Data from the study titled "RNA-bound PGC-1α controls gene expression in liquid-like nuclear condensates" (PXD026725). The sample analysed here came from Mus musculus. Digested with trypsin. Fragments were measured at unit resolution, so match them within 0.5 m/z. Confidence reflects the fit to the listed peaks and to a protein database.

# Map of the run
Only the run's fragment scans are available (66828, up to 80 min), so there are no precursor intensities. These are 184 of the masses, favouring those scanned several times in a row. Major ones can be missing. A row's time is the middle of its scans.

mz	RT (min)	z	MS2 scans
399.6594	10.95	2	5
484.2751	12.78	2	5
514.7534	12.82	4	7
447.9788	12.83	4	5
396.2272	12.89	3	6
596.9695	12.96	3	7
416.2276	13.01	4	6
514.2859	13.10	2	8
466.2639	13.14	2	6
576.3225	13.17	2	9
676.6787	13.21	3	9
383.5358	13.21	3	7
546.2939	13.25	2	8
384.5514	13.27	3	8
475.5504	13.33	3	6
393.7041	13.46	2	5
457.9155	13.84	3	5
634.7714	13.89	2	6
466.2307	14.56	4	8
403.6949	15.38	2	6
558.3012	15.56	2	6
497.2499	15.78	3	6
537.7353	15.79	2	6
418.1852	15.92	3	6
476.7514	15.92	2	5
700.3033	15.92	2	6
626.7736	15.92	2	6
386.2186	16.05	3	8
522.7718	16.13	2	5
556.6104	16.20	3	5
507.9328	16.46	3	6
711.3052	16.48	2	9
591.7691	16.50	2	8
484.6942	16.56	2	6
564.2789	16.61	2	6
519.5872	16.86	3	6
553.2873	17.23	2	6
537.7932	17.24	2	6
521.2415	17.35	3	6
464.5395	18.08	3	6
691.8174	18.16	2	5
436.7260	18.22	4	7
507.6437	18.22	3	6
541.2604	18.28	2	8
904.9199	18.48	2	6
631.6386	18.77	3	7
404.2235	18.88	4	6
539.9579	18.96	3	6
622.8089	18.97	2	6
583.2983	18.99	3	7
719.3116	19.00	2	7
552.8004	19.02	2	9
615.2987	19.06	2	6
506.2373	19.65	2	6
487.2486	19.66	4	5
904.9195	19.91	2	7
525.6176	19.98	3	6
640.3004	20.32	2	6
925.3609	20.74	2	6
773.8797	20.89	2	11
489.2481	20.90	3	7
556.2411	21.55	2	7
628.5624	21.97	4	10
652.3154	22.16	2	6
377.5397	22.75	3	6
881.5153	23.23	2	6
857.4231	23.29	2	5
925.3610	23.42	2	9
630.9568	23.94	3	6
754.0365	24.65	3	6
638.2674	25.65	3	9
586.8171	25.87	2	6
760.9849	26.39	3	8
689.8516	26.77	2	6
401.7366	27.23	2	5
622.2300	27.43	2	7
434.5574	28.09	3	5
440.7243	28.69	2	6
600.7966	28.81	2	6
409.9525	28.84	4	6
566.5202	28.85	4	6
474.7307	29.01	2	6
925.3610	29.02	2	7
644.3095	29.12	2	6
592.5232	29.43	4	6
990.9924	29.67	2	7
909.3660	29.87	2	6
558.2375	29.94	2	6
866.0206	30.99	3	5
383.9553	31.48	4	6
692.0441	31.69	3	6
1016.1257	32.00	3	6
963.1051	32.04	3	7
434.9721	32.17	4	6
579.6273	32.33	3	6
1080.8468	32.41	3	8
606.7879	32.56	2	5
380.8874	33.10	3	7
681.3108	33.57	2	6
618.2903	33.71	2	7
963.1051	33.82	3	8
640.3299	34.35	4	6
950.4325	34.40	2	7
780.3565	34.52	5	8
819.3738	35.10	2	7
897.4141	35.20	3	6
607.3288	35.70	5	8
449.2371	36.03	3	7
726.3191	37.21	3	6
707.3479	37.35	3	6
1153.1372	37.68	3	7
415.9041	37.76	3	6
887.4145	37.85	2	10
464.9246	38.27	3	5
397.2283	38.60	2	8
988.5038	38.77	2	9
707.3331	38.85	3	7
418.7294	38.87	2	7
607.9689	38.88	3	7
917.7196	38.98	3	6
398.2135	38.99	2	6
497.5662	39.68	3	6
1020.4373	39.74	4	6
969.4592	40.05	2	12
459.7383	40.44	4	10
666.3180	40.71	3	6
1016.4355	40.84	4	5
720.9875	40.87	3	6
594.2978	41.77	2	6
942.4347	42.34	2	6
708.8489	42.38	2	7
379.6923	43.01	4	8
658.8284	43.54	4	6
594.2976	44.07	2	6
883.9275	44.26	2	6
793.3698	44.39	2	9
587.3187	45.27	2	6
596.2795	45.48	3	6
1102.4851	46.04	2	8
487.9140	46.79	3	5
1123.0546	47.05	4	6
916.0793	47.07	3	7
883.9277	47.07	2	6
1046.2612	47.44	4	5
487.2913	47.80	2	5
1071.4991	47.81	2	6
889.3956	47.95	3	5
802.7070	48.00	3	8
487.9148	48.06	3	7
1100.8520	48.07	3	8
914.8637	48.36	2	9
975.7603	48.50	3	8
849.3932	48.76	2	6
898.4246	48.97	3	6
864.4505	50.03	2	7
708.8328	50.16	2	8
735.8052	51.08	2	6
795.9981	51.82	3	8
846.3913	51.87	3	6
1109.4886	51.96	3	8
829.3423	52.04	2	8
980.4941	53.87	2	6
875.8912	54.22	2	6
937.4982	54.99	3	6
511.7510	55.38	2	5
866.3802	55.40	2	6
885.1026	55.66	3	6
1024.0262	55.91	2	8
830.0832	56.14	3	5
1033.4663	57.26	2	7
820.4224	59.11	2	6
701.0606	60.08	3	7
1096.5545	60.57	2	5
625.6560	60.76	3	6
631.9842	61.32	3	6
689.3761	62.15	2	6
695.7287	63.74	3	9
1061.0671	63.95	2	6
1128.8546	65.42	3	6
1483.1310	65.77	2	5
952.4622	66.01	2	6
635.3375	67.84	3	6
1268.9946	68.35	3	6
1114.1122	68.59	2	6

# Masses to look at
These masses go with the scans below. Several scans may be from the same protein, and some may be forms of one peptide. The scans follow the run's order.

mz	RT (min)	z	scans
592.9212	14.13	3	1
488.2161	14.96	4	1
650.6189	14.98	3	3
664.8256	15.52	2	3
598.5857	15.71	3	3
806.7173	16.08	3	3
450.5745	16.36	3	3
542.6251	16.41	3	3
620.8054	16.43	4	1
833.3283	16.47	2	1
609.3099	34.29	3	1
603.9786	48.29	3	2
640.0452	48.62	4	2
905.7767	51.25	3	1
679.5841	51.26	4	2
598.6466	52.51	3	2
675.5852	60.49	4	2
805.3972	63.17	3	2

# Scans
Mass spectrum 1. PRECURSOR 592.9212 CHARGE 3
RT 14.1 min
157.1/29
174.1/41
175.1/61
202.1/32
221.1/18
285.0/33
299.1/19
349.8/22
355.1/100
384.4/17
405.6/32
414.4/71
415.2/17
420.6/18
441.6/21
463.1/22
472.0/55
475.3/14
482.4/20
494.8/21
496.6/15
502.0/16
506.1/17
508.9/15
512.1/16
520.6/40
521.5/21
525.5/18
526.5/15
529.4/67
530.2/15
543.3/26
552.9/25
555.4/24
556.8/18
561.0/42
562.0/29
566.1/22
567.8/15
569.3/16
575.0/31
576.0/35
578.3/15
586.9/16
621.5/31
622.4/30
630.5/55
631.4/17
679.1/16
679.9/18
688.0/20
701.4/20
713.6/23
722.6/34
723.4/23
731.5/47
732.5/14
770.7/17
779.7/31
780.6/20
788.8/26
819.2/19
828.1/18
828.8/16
Peak annotations:
- y1, 175.1
- y6++, 414.4
- y7++, 472.0
- y8++, 529.4
- y10++, 630.5
- y11++, 688.0
- y12++, 731.5
- b2, 202.1
- b3-NH3, 299.1
- a2, 174.1
First choice: NSNSDSDDDERPNRR - 0.99
Protein: RNA polymerase-associated protein CTR9 homolog (Ctr9, Q62018)

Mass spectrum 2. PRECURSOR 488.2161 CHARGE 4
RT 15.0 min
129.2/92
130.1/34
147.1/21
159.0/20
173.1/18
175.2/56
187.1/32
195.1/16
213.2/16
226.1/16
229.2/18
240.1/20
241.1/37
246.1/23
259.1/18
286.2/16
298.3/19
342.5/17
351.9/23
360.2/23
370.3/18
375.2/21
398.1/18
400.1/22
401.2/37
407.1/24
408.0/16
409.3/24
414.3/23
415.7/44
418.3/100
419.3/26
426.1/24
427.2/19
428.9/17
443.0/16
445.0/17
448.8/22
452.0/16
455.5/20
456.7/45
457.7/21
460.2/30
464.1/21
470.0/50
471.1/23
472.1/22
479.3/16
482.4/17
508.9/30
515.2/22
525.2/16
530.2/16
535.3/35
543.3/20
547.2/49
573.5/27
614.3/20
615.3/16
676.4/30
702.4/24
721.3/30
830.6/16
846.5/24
Peak annotations:
- y1, 175.2
- y4, 418.3
- y5, 547.2
- y6, 676.4
- b7, 702.4
- b7++, 351.9
- b8, 830.6
- b8++, 415.7
- b10++, 508.9
- y2-H2O, 286.2
- a1, 129.2
- b11++ or b6, 573.5
- y4 13C, 419.3
First choice: RKGSGSEQEGEEEEGGER - 0.99
Protein: RNA polymerase-associated protein CTR9 homolog (Ctr9, Q62018)

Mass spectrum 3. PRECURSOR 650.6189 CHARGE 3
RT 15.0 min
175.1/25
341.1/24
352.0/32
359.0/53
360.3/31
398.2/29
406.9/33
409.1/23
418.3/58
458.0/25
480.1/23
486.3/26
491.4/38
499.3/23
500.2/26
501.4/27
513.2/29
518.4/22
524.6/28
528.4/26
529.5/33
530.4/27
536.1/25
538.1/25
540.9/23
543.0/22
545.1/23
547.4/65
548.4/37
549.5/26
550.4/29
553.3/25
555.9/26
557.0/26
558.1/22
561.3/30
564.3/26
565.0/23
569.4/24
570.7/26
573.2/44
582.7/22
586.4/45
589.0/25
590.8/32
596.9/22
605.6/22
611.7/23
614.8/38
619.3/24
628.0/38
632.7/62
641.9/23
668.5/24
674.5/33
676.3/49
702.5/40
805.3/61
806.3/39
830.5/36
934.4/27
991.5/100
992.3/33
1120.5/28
The same neutral mass as scan 2, at another charge and at about the same time. The peaks in common include scan 2's b7++, b8, y1, y4, y5 and y6.
Peak annotations:
- y1, 175.1
- y4, 418.3
- y5, 547.4
- y6, 676.3
- y7, 805.3
- y8, 934.4
- y9, 991.5
- y10, 1120.5
- b5, 486.3
- b7++, 352.0
- b8, 830.5
- b11-H2O++, 564.3
- b11++ or b6, 573.2
- b13++ or b7, 702.5
- y7 13C, 806.3
- y9 13C, 992.3
First choice: RKGSGSEQEGEEEEGGER - 0.99
Protein: RNA polymerase-associated protein CTR9 homolog (Ctr9, Q62018)

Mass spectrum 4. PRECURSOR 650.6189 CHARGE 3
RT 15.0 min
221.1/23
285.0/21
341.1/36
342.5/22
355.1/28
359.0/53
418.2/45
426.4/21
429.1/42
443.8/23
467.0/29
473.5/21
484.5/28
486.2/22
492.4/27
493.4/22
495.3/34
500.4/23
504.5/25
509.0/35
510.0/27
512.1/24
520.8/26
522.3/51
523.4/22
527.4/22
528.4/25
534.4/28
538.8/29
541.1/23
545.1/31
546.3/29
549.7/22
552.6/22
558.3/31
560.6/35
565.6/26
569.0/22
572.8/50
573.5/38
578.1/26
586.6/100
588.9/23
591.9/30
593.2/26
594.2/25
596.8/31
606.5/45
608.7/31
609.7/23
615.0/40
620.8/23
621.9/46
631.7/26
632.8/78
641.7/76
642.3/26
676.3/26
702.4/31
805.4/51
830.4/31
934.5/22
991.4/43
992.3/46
Same precursor as scan 3 and at about the same time. The peaks in common include scan 3's b5, b8, y4, y6, y7, y8 and y9.
Peak annotations:
- y4, 418.2
- y6, 676.3
- y7, 805.4
- y8, 934.5
- y9, 991.4
- y10++, 560.6
- b2, 285.0
- b4, 429.1
- b5, 486.2
- b8, 830.4
- b10++, 509.0
- b7 or b13++, 702.4
First choice: RKGSGSEQEGEEEEGGER - 0.99
Protein: RNA polymerase-associated protein CTR9 homolog (Ctr9, Q62018)

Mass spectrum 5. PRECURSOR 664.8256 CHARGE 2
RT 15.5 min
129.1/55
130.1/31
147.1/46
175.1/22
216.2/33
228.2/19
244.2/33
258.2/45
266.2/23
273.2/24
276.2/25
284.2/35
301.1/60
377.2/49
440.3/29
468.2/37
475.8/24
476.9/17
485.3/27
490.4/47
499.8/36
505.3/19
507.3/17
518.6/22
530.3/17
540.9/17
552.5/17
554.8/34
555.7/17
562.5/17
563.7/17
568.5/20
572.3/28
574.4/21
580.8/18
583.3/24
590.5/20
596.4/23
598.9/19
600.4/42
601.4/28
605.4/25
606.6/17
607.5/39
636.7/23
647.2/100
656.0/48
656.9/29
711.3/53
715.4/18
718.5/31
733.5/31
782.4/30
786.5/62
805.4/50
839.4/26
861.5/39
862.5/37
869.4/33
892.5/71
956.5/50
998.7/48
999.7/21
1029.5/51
Peak annotations:
- y1, 147.1
- y2, 276.2
- y3, 377.2
- y4, 490.4
- y5, 605.4
- y6, 733.5
- y7, 861.5
- y8, 998.7
- y8++, 499.8
- y10++, 607.5
- b4, 468.2
- b7, 839.4
- y1-H2O, 129.1
- y6-H2O, 715.4
- a2, 175.1
- a4, 440.3
- precursor-H2O++, 656.0
- y8 13C, 999.7
First choice: N[Deamidated]SQHKQDLTEK - 0.98
Protein: Cytoskeleton-associated protein 4 (Ckap4, Q8BMK4)

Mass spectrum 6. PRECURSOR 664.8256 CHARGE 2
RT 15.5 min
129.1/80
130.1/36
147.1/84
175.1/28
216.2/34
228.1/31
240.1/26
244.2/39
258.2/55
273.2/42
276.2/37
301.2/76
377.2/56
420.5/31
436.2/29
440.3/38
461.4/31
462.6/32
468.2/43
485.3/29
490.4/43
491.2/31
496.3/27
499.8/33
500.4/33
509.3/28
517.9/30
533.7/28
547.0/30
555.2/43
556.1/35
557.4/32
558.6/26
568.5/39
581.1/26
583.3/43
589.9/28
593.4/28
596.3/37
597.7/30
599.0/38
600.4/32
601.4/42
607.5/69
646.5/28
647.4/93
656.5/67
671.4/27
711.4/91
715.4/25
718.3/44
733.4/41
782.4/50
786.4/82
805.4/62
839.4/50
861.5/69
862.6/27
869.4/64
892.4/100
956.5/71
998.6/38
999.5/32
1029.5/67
Same precursor as scan 5 and at about the same time. Shared peaks include that scan's y2, y3, y4, y6, y7, y8, y8++ and y10++.
Peak annotations:
- y1, 147.1
- y2, 276.2
- y3, 377.2
- y4, 490.4
- y6, 733.4
- y7, 861.5
- y8, 998.6
- y8++, 499.8
- y10++, 607.5
- b4, 468.2
- b5, 596.3
- b7, 839.4
- y1-H2O, 129.1
- y6-H2O, 715.4
- a2, 175.1
- y7 13C, 862.6
First choice: N[Deamidated]SQHKQDLTEK - 0.95
Protein: Cytoskeleton-associated protein 4 (Ckap4, Q8BMK4)

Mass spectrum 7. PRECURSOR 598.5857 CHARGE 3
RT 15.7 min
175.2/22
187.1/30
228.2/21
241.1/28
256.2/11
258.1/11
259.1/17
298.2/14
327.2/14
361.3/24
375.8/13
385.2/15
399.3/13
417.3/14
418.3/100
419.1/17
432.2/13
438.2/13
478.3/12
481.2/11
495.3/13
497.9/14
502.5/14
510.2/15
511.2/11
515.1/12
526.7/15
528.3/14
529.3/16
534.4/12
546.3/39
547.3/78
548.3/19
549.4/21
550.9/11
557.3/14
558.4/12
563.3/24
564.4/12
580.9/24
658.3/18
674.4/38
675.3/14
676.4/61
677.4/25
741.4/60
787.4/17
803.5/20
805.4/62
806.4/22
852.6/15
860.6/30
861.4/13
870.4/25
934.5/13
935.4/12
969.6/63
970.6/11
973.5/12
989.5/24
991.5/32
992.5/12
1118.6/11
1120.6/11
Relative to scan 3, the neutral mass is about 156.10 Da lighter. Shared peaks include that scan's y1, y4, y5, y6, y7, y8, y9 and y10. Shifted by that mass: scan 3's b8 to 674.4 (b7 here).
Peak annotations:
- y1, 175.2
- y3, 361.3
- y4, 418.3
- y5, 547.3
- y6, 676.4
- y7, 805.4
- y8, 934.5
- y9, 991.5
- y10, 1120.6
- b5, 417.3
- b6, 546.3
- b7, 674.4
- b8, 803.5
- b9, 860.6
- b10, 989.5
- b10++, 495.3
- b11, 1118.6
- y7-H2O, 787.4
- b3-NH3, 256.2
- b5-H2O, 399.3
- b11-H2O++, 550.9
- b6-NH3 or y5-H2O, 529.3
- y4 13C, 419.1
- y5 13C, 548.3
- b7 13C, 675.3
- y6 13C, 677.4
- y7 13C, 806.4
- b9 13C, 861.4
- y9 13C, 992.5
First choice: KGSGSEQEGEEEEGGER - 0.99
Protein: RNA polymerase-associated protein CTR9 homolog (Ctr9, Q62018)

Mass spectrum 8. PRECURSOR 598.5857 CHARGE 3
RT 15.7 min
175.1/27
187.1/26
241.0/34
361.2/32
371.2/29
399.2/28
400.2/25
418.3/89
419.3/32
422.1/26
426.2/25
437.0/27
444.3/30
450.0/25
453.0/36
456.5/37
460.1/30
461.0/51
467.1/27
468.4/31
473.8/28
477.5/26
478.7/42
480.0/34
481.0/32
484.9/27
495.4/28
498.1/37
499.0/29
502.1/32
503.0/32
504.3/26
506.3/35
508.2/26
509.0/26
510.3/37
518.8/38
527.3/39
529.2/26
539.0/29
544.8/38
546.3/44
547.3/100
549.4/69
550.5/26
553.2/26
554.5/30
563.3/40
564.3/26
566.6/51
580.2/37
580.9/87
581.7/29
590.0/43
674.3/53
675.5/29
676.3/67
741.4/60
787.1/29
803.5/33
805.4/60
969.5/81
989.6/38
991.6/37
Same precursor as scan 7 and at about the same time. The peaks in common include scan 7's b10++, y1, y3, y4, y5, y6, y7 and y9.
Peak annotations:
- y1, 175.1
- y3, 361.2
- y4, 418.3
- y5, 547.3
- y6, 676.3
- y7, 805.4
- y9, 991.6
- b6, 546.3
- b7, 674.3
- b8, 803.5
- b10++, 495.4
- b5-H2O, 399.2
- b6-NH3 or y5-H2O, 529.2
- y4 13C, 419.3
- b7 13C, 675.5
First choice: KGSGSEQEGEEEEGGER - 0.99
Protein: RNA polymerase-associated protein CTR9 homolog (Ctr9, Q62018)

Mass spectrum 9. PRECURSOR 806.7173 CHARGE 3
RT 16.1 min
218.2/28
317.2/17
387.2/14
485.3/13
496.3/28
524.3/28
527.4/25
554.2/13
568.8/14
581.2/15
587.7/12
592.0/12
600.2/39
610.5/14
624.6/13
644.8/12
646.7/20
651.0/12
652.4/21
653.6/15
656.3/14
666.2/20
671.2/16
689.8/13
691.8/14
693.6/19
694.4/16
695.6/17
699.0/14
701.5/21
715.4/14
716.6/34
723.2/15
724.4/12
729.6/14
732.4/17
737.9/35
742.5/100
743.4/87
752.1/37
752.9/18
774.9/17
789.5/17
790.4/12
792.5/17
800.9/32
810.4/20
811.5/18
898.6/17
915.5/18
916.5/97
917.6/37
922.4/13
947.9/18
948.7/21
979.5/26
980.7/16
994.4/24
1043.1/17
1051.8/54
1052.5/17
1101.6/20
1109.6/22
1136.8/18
Peak annotations:
- y2, 218.2
- y3, 317.2
- y8, 732.4
- y10, 916.5
- y11++, 527.4
- y21++, 947.9
- b5, 387.2
- b6, 524.3
- b7, 581.2
- b8, 652.4
- b9, 723.2
- b10, 810.4
- b12, 994.4
- b13, 1109.6
- b17++, 752.1
- b24++, 1051.8
- b26++, 1136.8
- b14-H2O++, 610.5
- y10 13C, 917.6
First choice: GSKGGHGAASPSDKGAHPSGGADDVAK - 0.99
Protein: Cytoskeleton-associated protein 4 (Ckap4, Q8BMK4)

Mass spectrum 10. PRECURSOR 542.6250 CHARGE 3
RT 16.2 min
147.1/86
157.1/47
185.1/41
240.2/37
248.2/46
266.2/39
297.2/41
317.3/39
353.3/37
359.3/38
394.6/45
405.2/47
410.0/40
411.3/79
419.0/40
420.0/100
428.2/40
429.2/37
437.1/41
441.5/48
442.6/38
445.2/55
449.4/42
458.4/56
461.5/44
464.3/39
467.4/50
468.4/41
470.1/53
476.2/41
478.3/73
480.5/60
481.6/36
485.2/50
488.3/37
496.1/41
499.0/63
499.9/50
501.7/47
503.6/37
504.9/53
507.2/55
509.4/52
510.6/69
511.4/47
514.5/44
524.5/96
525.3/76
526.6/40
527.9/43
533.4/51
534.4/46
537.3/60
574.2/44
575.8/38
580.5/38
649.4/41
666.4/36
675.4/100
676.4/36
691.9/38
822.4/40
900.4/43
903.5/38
Peak annotations:
- y1, 147.1
- y3, 317.3
- y4, 445.2
- y5, 574.2
- y6, 675.4
- y8, 903.5
- y10++, 580.5
- b7++, 420.0
- b8++, 476.2
- y6 13C, 676.4
First choice: NSQHKQDLTEKAVK - 0.99
Protein: Cytoskeleton-associated protein 4 (Ckap4, Q8BMK4)

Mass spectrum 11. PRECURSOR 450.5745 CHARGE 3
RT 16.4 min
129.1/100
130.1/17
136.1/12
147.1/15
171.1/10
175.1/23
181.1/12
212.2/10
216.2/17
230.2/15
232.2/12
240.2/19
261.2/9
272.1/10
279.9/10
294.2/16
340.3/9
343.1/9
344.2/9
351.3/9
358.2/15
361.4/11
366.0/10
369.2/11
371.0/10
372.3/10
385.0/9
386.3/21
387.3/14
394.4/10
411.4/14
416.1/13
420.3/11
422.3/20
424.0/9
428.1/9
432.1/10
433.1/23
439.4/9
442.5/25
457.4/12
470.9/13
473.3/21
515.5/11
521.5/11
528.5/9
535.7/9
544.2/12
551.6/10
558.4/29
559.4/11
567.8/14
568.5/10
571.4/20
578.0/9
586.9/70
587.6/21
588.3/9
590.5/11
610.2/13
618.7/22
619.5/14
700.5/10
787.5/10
Peak annotations:
- y1, 147.1
- y2, 294.2
- y3, 422.3
- y7++, 439.4
- y9++, 567.8
- b2, 216.2
- b3, 344.2
- b4, 473.3
- y1-H2O, 129.1
First choice: SQKEINEVKM[Oxidation]K - 0.99
Protein: Cytoskeleton-associated protein 4 (Ckap4, Q8BMK4)

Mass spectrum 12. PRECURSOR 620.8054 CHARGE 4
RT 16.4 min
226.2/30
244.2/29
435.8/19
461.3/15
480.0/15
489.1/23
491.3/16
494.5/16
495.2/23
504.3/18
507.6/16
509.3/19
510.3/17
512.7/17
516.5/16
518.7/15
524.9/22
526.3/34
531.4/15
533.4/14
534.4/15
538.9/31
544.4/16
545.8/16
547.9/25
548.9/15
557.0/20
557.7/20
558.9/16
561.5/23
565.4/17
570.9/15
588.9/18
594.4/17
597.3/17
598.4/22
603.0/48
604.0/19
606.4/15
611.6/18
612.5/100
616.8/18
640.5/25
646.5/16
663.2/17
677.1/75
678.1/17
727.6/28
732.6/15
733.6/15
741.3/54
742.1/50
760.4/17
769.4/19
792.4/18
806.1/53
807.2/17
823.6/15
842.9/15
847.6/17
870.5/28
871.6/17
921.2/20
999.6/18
Peak annotations:
- y2, 244.2
- y5, 526.3
- y6, 640.5
- y7, 769.4
- y8, 870.5
- y8++, 435.8
- y9, 999.6
- b9++, 504.3
- b10++, 547.9
- b11++, 612.5
- b12++, 677.1
- b13++, 741.3
- b14++, 806.1
- b16++, 921.2
- y2-H2O, 226.2
- y5-NH3, 509.3
- b13-H2O++, 732.6
- y8 13C, 871.6
First choice: RRPPKGEEGSEEEETENGPKPK - 0.99
Protein: RNA polymerase-associated protein CTR9 homolog (Ctr9, Q62018)

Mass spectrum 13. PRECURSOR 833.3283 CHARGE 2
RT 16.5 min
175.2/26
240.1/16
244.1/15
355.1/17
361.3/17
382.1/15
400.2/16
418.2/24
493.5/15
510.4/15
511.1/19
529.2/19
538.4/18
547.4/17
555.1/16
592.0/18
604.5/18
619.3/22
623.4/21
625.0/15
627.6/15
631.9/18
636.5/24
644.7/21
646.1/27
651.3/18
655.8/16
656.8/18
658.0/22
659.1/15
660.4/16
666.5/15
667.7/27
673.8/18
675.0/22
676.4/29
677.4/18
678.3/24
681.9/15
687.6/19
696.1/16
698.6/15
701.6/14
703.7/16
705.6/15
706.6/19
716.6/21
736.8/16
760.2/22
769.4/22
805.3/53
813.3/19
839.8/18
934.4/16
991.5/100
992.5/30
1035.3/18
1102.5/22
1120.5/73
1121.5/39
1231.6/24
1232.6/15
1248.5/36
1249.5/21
Compared with scan 7, this peptide measures about 128.09 Da lighter. Shared peaks include that scan's y1, y3, y5, y6, y7, y8, y9 and y10.
Peak annotations:
- y1, 175.2
- y3, 361.3
- y5, 547.4
- y6, 676.4
- y7, 805.3
- y8, 934.4
- y9, 991.5
- y10, 1120.5
- y11, 1248.5
- y11++, 625.0
- b5-H2O, 400.2
- b5 or y4, 418.2
- b6-NH3 or y5-H2O, 529.2
- y9 13C, 992.5
- y10 13C, 1121.5
- y11 13C, 1249.5
First choice: GSGSEQEGEEEEGGER - 0.99
Protein: RNA polymerase-associated protein CTR9 homolog (Ctr9, Q62018)

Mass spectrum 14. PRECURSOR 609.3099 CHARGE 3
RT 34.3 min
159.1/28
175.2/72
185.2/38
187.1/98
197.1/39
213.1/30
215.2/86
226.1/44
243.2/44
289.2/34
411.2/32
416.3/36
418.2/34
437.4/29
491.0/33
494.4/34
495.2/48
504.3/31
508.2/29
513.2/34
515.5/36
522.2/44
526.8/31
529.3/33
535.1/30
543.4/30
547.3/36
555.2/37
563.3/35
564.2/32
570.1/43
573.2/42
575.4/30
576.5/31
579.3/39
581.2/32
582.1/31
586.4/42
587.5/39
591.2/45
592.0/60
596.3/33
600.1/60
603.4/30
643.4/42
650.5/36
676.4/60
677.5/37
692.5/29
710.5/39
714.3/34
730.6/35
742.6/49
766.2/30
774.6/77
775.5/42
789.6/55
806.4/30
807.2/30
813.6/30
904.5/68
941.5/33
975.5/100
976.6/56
Peak annotations:
- y1, 175.2
- y5, 643.4
- y6, 714.3
- y8, 941.5
- y10++, 600.1
- y13++, 742.6
- y14++, 806.4
- b2, 215.2
- b5, 529.3
- a2, 187.1
- precursor-H2O+++, 603.4
First choice: TLKDAVKEVQASM[Oxidation]M[Oxidation]SR - 0.99
Protein: Cytoskeleton-associated protein 4 (Ckap4, Q8BMK4)

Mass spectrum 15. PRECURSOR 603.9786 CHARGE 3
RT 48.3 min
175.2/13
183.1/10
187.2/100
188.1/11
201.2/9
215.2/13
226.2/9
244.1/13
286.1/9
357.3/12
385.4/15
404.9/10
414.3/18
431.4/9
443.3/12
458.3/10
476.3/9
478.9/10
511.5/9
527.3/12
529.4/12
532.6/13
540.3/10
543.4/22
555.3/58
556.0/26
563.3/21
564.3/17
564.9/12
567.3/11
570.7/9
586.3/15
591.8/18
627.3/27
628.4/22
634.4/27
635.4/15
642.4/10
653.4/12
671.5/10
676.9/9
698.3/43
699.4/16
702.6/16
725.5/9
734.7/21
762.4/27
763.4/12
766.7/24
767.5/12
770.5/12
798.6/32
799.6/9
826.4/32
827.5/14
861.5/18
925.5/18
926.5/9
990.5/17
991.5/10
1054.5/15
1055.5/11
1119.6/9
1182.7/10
Relative to scan 14, the neutral mass is about 15.99 Da lighter. The peaks in common include that scan's b2, b5 and y1. Shifted by that mass, divided by the ion's charge: that scan's y5 to 627.3, y6 to 698.3, y8 to 925.5, y10++ to 591.8, y13++ to 734.7.
Peak annotations:
- y1, 175.2
- y4, 540.3
- y5, 627.3
- y6, 698.3
- y7, 826.4
- y8, 925.5
- y9, 1054.5
- y10, 1182.7
- y10++, 591.8
- y12++, 676.9
- y13++, 734.7
- y14++, 798.6
- b2, 215.2
- b4, 458.3
- b5, 529.4
- b8++, 443.3
- y2-H2O, 244.1
- a2, 187.2
- y6 13C, 699.4
- y7 13C, 827.5
- y8 13C, 926.5
- y9 13C, 1055.5
First choice: TLKDAVKEVQASM[Oxidation]MSR - 0.50 / TLKDAVKEVQASMM[Oxidation]SR - 0.45
The site of the modification is ambiguous.
Protein: Cytoskeleton-associated protein 4 (Ckap4, Q8BMK4)

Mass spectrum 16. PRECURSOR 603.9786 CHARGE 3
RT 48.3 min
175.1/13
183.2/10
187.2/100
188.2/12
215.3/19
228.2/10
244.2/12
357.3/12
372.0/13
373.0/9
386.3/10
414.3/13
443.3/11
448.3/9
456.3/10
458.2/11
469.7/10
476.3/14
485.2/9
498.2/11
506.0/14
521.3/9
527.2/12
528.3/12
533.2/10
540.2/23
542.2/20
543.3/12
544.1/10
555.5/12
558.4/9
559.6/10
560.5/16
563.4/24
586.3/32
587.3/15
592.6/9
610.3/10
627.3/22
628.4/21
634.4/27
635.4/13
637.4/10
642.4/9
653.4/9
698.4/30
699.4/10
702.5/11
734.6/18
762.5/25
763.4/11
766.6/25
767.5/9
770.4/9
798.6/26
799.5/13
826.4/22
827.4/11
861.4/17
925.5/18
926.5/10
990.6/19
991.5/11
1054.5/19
Compared with scan 14, this peptide measures about 15.99 Da lighter. The peaks in common include scan 14's b2 and y1. Shifted by that mass, divided by the ion's charge: that scan's y5 to 627.3, y6 to 698.4, y8 to 925.5, y13++ to 734.6, y14++ to 798.6.
Peak annotations:
- y1, 175.1
- y5, 627.3
- y6, 698.4
- y7, 826.4
- y8, 925.5
- y9, 1054.5
- y13++, 734.6
- y14++, 798.6
- b2, 215.3
- b4, 458.2
- b8++, 443.3
- b11++, 592.6
- y2-H2O, 244.2
- y5-NH3, 610.3
- a2, 187.2
- y6 13C, 699.4
- y7 13C, 827.4
- y8 13C, 926.5
First choice: TLKDAVKEVQASMM[Oxidation]SR - 0.55 / TLKDAVKEVQASM[Oxidation]MSR - 0.45
The site of the modification is ambiguous.
Protein: Cytoskeleton-associated protein 4 (Ckap4, Q8BMK4)

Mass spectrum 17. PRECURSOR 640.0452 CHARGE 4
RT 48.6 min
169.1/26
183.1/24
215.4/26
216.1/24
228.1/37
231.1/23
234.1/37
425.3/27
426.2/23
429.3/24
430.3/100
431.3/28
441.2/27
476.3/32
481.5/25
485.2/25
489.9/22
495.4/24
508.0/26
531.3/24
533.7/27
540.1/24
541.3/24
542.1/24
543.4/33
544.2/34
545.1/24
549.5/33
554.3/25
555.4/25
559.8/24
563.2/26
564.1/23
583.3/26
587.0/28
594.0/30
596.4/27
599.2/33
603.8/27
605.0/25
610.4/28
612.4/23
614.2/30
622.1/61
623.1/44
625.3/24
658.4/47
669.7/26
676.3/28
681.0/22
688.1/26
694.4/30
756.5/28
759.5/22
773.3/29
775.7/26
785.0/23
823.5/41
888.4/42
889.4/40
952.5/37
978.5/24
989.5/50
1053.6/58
Peak annotations:
- y2, 234.1
- y4, 430.3
- y5, 543.4
- y6, 658.4
- y7, 773.3
- y8, 888.4
- y9, 989.5
- y9++, 495.4
- y11++, 610.4
- b8++, 425.3
- b9, 978.5
- b9++, 489.9
- b10++, 563.2
- b12++, 669.7
- b14++, 785.0
- b5-NH3, 441.2
- b11-H2O++, 603.8
- y4 13C, 431.3
First choice: SKKGGEFDEFVNDDTDDDLPVSK - 0.99
Protein: RNA polymerase-associated protein CTR9 homolog (Ctr9, Q62018)

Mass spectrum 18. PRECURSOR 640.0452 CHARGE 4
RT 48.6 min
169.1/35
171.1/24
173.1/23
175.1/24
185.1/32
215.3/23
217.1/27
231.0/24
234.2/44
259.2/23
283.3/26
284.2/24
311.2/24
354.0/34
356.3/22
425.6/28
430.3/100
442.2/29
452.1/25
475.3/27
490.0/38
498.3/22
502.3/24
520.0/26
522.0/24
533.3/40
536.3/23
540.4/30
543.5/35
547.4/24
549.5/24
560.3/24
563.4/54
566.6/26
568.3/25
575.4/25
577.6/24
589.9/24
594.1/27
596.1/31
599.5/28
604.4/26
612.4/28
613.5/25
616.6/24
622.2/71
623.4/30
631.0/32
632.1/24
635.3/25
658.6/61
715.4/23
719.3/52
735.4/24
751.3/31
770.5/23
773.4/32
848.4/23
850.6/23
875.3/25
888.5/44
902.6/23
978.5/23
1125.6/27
The same precursor as scan 17 and at about the same time. The peaks in common include that scan's b9++, b10++, y2, y4, y5, y6, y7 and y8.
Peak annotations:
- y2, 234.2
- y4, 430.3
- y5, 543.5
- y6, 658.6
- y7, 773.4
- y8, 888.5
- b8++, 425.6
- b9, 978.5
- b9++, 490.0
- b10, 1125.6
- b10++, 563.4
First choice: SKKGGEFDEFVNDDTDDDLPVSK - 0.90
Protein: RNA polymerase-associated protein CTR9 homolog (Ctr9, Q62018)

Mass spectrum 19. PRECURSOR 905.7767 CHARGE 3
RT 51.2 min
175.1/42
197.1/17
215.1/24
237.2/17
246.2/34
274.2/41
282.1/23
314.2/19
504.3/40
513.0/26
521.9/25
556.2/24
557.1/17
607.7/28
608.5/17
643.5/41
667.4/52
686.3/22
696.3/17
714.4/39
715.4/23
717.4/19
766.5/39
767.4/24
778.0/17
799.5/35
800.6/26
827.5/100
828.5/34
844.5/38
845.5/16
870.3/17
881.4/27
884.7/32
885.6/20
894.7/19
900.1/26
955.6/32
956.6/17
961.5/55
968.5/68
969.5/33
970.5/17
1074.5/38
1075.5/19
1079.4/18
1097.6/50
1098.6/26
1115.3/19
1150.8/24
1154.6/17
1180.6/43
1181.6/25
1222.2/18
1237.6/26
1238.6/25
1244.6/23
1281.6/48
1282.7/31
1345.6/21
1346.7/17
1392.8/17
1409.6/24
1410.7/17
Peak annotations:
- y1, 175.1
- y2, 274.2
- y4, 504.3
- y5, 667.4
- y6, 766.5
- y7, 881.4
- y8, 968.5
- y9, 1097.6
- y10, 1244.6
- y11, 1345.6
- b5, 643.5
- b6, 714.4
- b7, 827.5
- b8, 955.6
- b9++, 521.9
- b6-H2O, 696.3
- a7, 799.5
- precursor-H2O+++, 900.1
- b6 13C, 715.4
- y6 13C, 767.4
- b7 13C, 828.5
- b8 13C, 956.6
- y8 13C, 969.5
- y9 13C, 1098.6
- y11 13C, 1346.7
First choice: ERDIEALKSSLQTM[Oxidation]ESDVYTEVR - 0.99
Protein: Cytoskeleton-associated protein 4 (Ckap4, Q8BMK4)

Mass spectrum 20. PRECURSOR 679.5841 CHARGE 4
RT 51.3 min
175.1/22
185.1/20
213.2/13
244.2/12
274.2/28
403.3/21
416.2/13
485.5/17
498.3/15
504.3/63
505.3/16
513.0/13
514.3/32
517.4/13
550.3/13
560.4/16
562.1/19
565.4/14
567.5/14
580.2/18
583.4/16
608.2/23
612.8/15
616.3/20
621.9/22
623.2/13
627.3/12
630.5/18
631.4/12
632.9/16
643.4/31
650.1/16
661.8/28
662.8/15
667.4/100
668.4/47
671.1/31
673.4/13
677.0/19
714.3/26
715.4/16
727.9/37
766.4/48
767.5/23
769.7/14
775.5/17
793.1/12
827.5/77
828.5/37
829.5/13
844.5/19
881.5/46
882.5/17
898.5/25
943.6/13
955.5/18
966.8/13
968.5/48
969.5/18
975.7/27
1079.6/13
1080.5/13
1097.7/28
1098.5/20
The same neutral mass as scan 19, at another charge and at about the same time. The peaks in common include that scan's y1, y2, y4, y5, y6, y7, y8 and y9.
Peak annotations:
- y1, 175.1
- y2, 274.2
- y3, 403.3
- y4, 504.3
- y5, 667.4
- y6, 766.4
- y7, 881.5
- y8, 968.5
- y9, 1097.7
- y11++, 673.4
- b4, 514.3
- b5, 643.4
- b6, 714.3
- b7, 827.5
- b8, 955.5
- b10++, 565.4
- b11++, 621.9
- b17++, 975.7
- y9-H2O, 1079.6
- b12-H2O++, 677.0
- y4 13C, 505.3
- y5 13C, 668.4
- y6 13C, 767.5
- b7 13C, 828.5
- y7 13C, 882.5
- y8 13C, 969.5
- y9 13C, 1098.5
First choice: ERDIEALKSSLQTM[Oxidation]ESDVYTEVR - 0.99
Protein: Cytoskeleton-associated protein 4 (Ckap4, Q8BMK4)

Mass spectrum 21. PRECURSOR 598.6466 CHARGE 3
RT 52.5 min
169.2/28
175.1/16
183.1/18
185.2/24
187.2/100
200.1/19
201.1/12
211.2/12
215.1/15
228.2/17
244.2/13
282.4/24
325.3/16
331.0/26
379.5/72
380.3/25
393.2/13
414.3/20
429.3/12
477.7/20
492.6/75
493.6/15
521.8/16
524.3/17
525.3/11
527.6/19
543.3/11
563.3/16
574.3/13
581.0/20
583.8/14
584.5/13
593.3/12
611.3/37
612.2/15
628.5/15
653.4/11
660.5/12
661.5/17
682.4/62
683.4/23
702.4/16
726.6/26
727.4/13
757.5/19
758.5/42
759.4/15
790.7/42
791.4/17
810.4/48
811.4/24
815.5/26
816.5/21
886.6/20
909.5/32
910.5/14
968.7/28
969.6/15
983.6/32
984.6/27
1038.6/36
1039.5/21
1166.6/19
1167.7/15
Compared with scan 14, the neutral mass is about 31.99 Da lighter. The peaks in common include that scan's b2 and y1. Shifted by that mass, divided by the ion's charge: that scan's y5 to 611.3, y6 to 682.4, y8 to 909.5, y10++ to 583.8, y13++ to 726.6.
Peak annotations:
- y1, 175.1
- y3, 393.2
- y4, 524.3
- y5, 611.3
- y6, 682.4
- y7, 810.4
- y8, 909.5
- y9, 1038.6
- y10, 1166.6
- y10++, 583.8
- y13++, 726.6
- y14++, 790.7
- y14+++, 527.6
- b2, 215.1
- b6, 628.5
- b9++, 492.6
- y2-H2O, 244.2
- b3-H2O, 325.3
- a2, 187.2
- y5 13C, 612.2
- y6 13C, 683.4
- y7 13C, 811.4
- y8 13C, 910.5
- y9 13C, 1039.5
- y10 13C, 1167.7
First choice: TLKDAVKEVQASMMSR - 0.99
Protein: Cytoskeleton-associated protein 4 (Ckap4, Q8BMK4)

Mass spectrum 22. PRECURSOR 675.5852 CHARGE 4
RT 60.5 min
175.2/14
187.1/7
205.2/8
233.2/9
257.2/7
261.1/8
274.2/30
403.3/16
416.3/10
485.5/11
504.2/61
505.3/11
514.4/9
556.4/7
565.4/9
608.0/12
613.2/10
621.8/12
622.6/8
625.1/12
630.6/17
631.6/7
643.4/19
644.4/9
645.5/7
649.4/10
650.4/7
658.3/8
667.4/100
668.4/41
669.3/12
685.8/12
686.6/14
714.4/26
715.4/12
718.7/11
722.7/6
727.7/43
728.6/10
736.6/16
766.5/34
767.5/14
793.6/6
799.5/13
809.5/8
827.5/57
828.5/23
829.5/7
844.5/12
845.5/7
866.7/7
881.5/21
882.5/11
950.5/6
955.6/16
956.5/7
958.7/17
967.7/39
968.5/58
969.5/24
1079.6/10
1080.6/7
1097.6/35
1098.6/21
Against scan 20, this peptide measures about 16.00 Da lighter. Recurring here: that scan's y2, y3, y4, y5, y6, y7, y8 and y9. Shifted by that mass, divided by the ion's charge: scan 20's b17++ to 967.7.
Peak annotations:
- y1, 175.2
- y2, 274.2
- y3, 403.3
- y4, 504.2
- y5, 667.4
- y6, 766.5
- y7, 881.5
- y8, 968.5
- y9, 1097.6
- y16+++, 625.1
- b4, 514.4
- b5, 643.4
- b6, 714.4
- b7, 827.5
- b8, 955.6
- b10++, 565.4
- b11++, 621.8
- b12++, 685.8
- b13++, 736.6
- b15++, 866.7
- b17++, 967.7
- y2-NH3, 257.2
- y5-H2O, 649.4
- y8-H2O, 950.5
- y9-H2O, 1079.6
- b13-H2O++, 727.7
- b17-H2O++, 958.7
- a7 or y21-H2O+++, 799.5
- b7-H2O or b21+++, 809.5
- y4 13C, 505.3
- b5 13C, 644.4
- y5 13C, 668.4
- b6 13C, 715.4
- y6 13C, 767.5
- b7 13C, 828.5
- y7 13C, 882.5
- b8 13C, 956.5
- y8 13C, 969.5
First choice: ERDIEALKSSLQTMESDVYTEVR - 0.99
Protein: Cytoskeleton-associated protein 4 (Ckap4, Q8BMK4)

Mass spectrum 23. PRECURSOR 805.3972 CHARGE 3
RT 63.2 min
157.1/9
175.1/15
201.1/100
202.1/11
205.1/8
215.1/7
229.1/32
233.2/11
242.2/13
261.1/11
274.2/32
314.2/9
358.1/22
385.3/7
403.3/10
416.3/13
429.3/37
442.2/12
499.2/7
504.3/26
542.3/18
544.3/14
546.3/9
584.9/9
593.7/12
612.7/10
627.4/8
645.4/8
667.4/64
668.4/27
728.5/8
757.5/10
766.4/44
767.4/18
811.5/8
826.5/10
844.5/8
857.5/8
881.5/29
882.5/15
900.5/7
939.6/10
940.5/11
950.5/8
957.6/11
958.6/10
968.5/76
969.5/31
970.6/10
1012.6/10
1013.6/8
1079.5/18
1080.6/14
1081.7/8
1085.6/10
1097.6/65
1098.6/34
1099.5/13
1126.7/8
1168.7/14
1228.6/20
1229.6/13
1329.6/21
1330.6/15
Compared with scan 22, the neutral mass is about 285.14 Da lighter. The peaks in common include that scan's y2, y3, y4, y5, y6, y7, y8 and y9. Moved by the same mass: that scan's b4 to 229.1 (b2 here), b5 to 358.1 (b3 here), b6 to 429.3 (b4 here), b7 to 542.3 (b5 here).
Peak annotations:
- y1, 175.1
- y2, 274.2
- y3, 403.3
- y4, 504.3
- y5, 667.4
- y6, 766.4
- y7, 881.5
- y8, 968.5
- y9, 1097.6
- y10, 1228.6
- y11, 1329.6
- b2, 229.1
- b3, 358.1
- b4, 429.3
- b4++, 215.1
- b5, 542.3
- b7, 757.5
- b8, 844.5
- b9, 957.6
- b10, 1085.6
- y1-H2O, 157.1
- y3-H2O, 385.3
- y8-H2O, 950.5
- y9-H2O, 1079.5
- b8-H2O, 826.5
- b9-H2O, 939.6
- b9-NH3, 940.5
- b11-H2O, 1168.7
- b11-H2O++, 584.9
- a2, 201.1
- y5 13C, 668.4
- y7 13C, 882.5
- y8 13C, 969.5
- y9-H2O 13C, 1080.6
- y9 13C, 1098.6
- y10 13C, 1229.6
- y11 13C, 1330.6
First choice: DIEALKSSLQTMESDVYTEVR - 0.99
Protein: Cytoskeleton-associated protein 4 (Ckap4, Q8BMK4)

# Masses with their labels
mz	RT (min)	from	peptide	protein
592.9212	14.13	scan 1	NSNSDSDDDERPNRR	Ctr9
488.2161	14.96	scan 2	RKGSGSEQEGEEEEGGER	Ctr9
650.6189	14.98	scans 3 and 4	RKGSGSEQEGEEEEGGER	Ctr9
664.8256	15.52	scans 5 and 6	N[Deamidated]SQHKQDLTEK	Ckap4
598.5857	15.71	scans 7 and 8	KGSGSEQEGEEEEGGER	Ctr9
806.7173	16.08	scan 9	GSKGGHGAASPSDKGAHPSGGADDVAK	Ckap4
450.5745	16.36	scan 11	SQKEINEVKM[Oxidation]K	Ckap4
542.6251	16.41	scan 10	NSQHKQDLTEKAVK	Ckap4
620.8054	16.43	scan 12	RRPPKGEEGSEEEETENGPKPK	Ctr9
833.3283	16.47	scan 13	GSGSEQEGEEEEGGER	Ctr9
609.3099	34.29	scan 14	TLKDAVKEVQASM[Oxidation]M[Oxidation]SR	Ckap4
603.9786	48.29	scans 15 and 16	TLKDAVKEVQASMM[Oxidation]SR (site uncertain)	Ckap4
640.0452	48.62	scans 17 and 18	SKKGGEFDEFVNDDTDDDLPVSK	Ctr9
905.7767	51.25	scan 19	ERDIEALKSSLQTM[Oxidation]ESDVYTEVR	Ckap4
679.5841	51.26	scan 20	ERDIEALKSSLQTM[Oxidation]ESDVYTEVR	Ckap4
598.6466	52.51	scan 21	TLKDAVKEVQASMMSR	Ckap4
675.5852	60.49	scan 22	ERDIEALKSSLQTMESDVYTEVR	Ckap4
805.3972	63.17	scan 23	DIEALKSSLQTMESDVYTEVR	Ckap4

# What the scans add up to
- Scans 1, 2, 3, 4, 7, 8, 12, 13, 17 and 18: 6 peptides of RNA polymerase-associated protein CTR9 homolog (Ctr9, Q62018). These scans cover residues 911-933, 938-955, 961-982 and 1036-1050 of its 1173 residues.
- Scans 5, 6, 9, 10, 11, 14, 15, 16, 19, 20, 21, 22 and 23: 7 peptides of Cytoskeleton-associated protein 4 (Ckap4, Q8BMK4). These scans cover residues 8-34, 157-170, 241-251 and 268-306 of its 575 residues.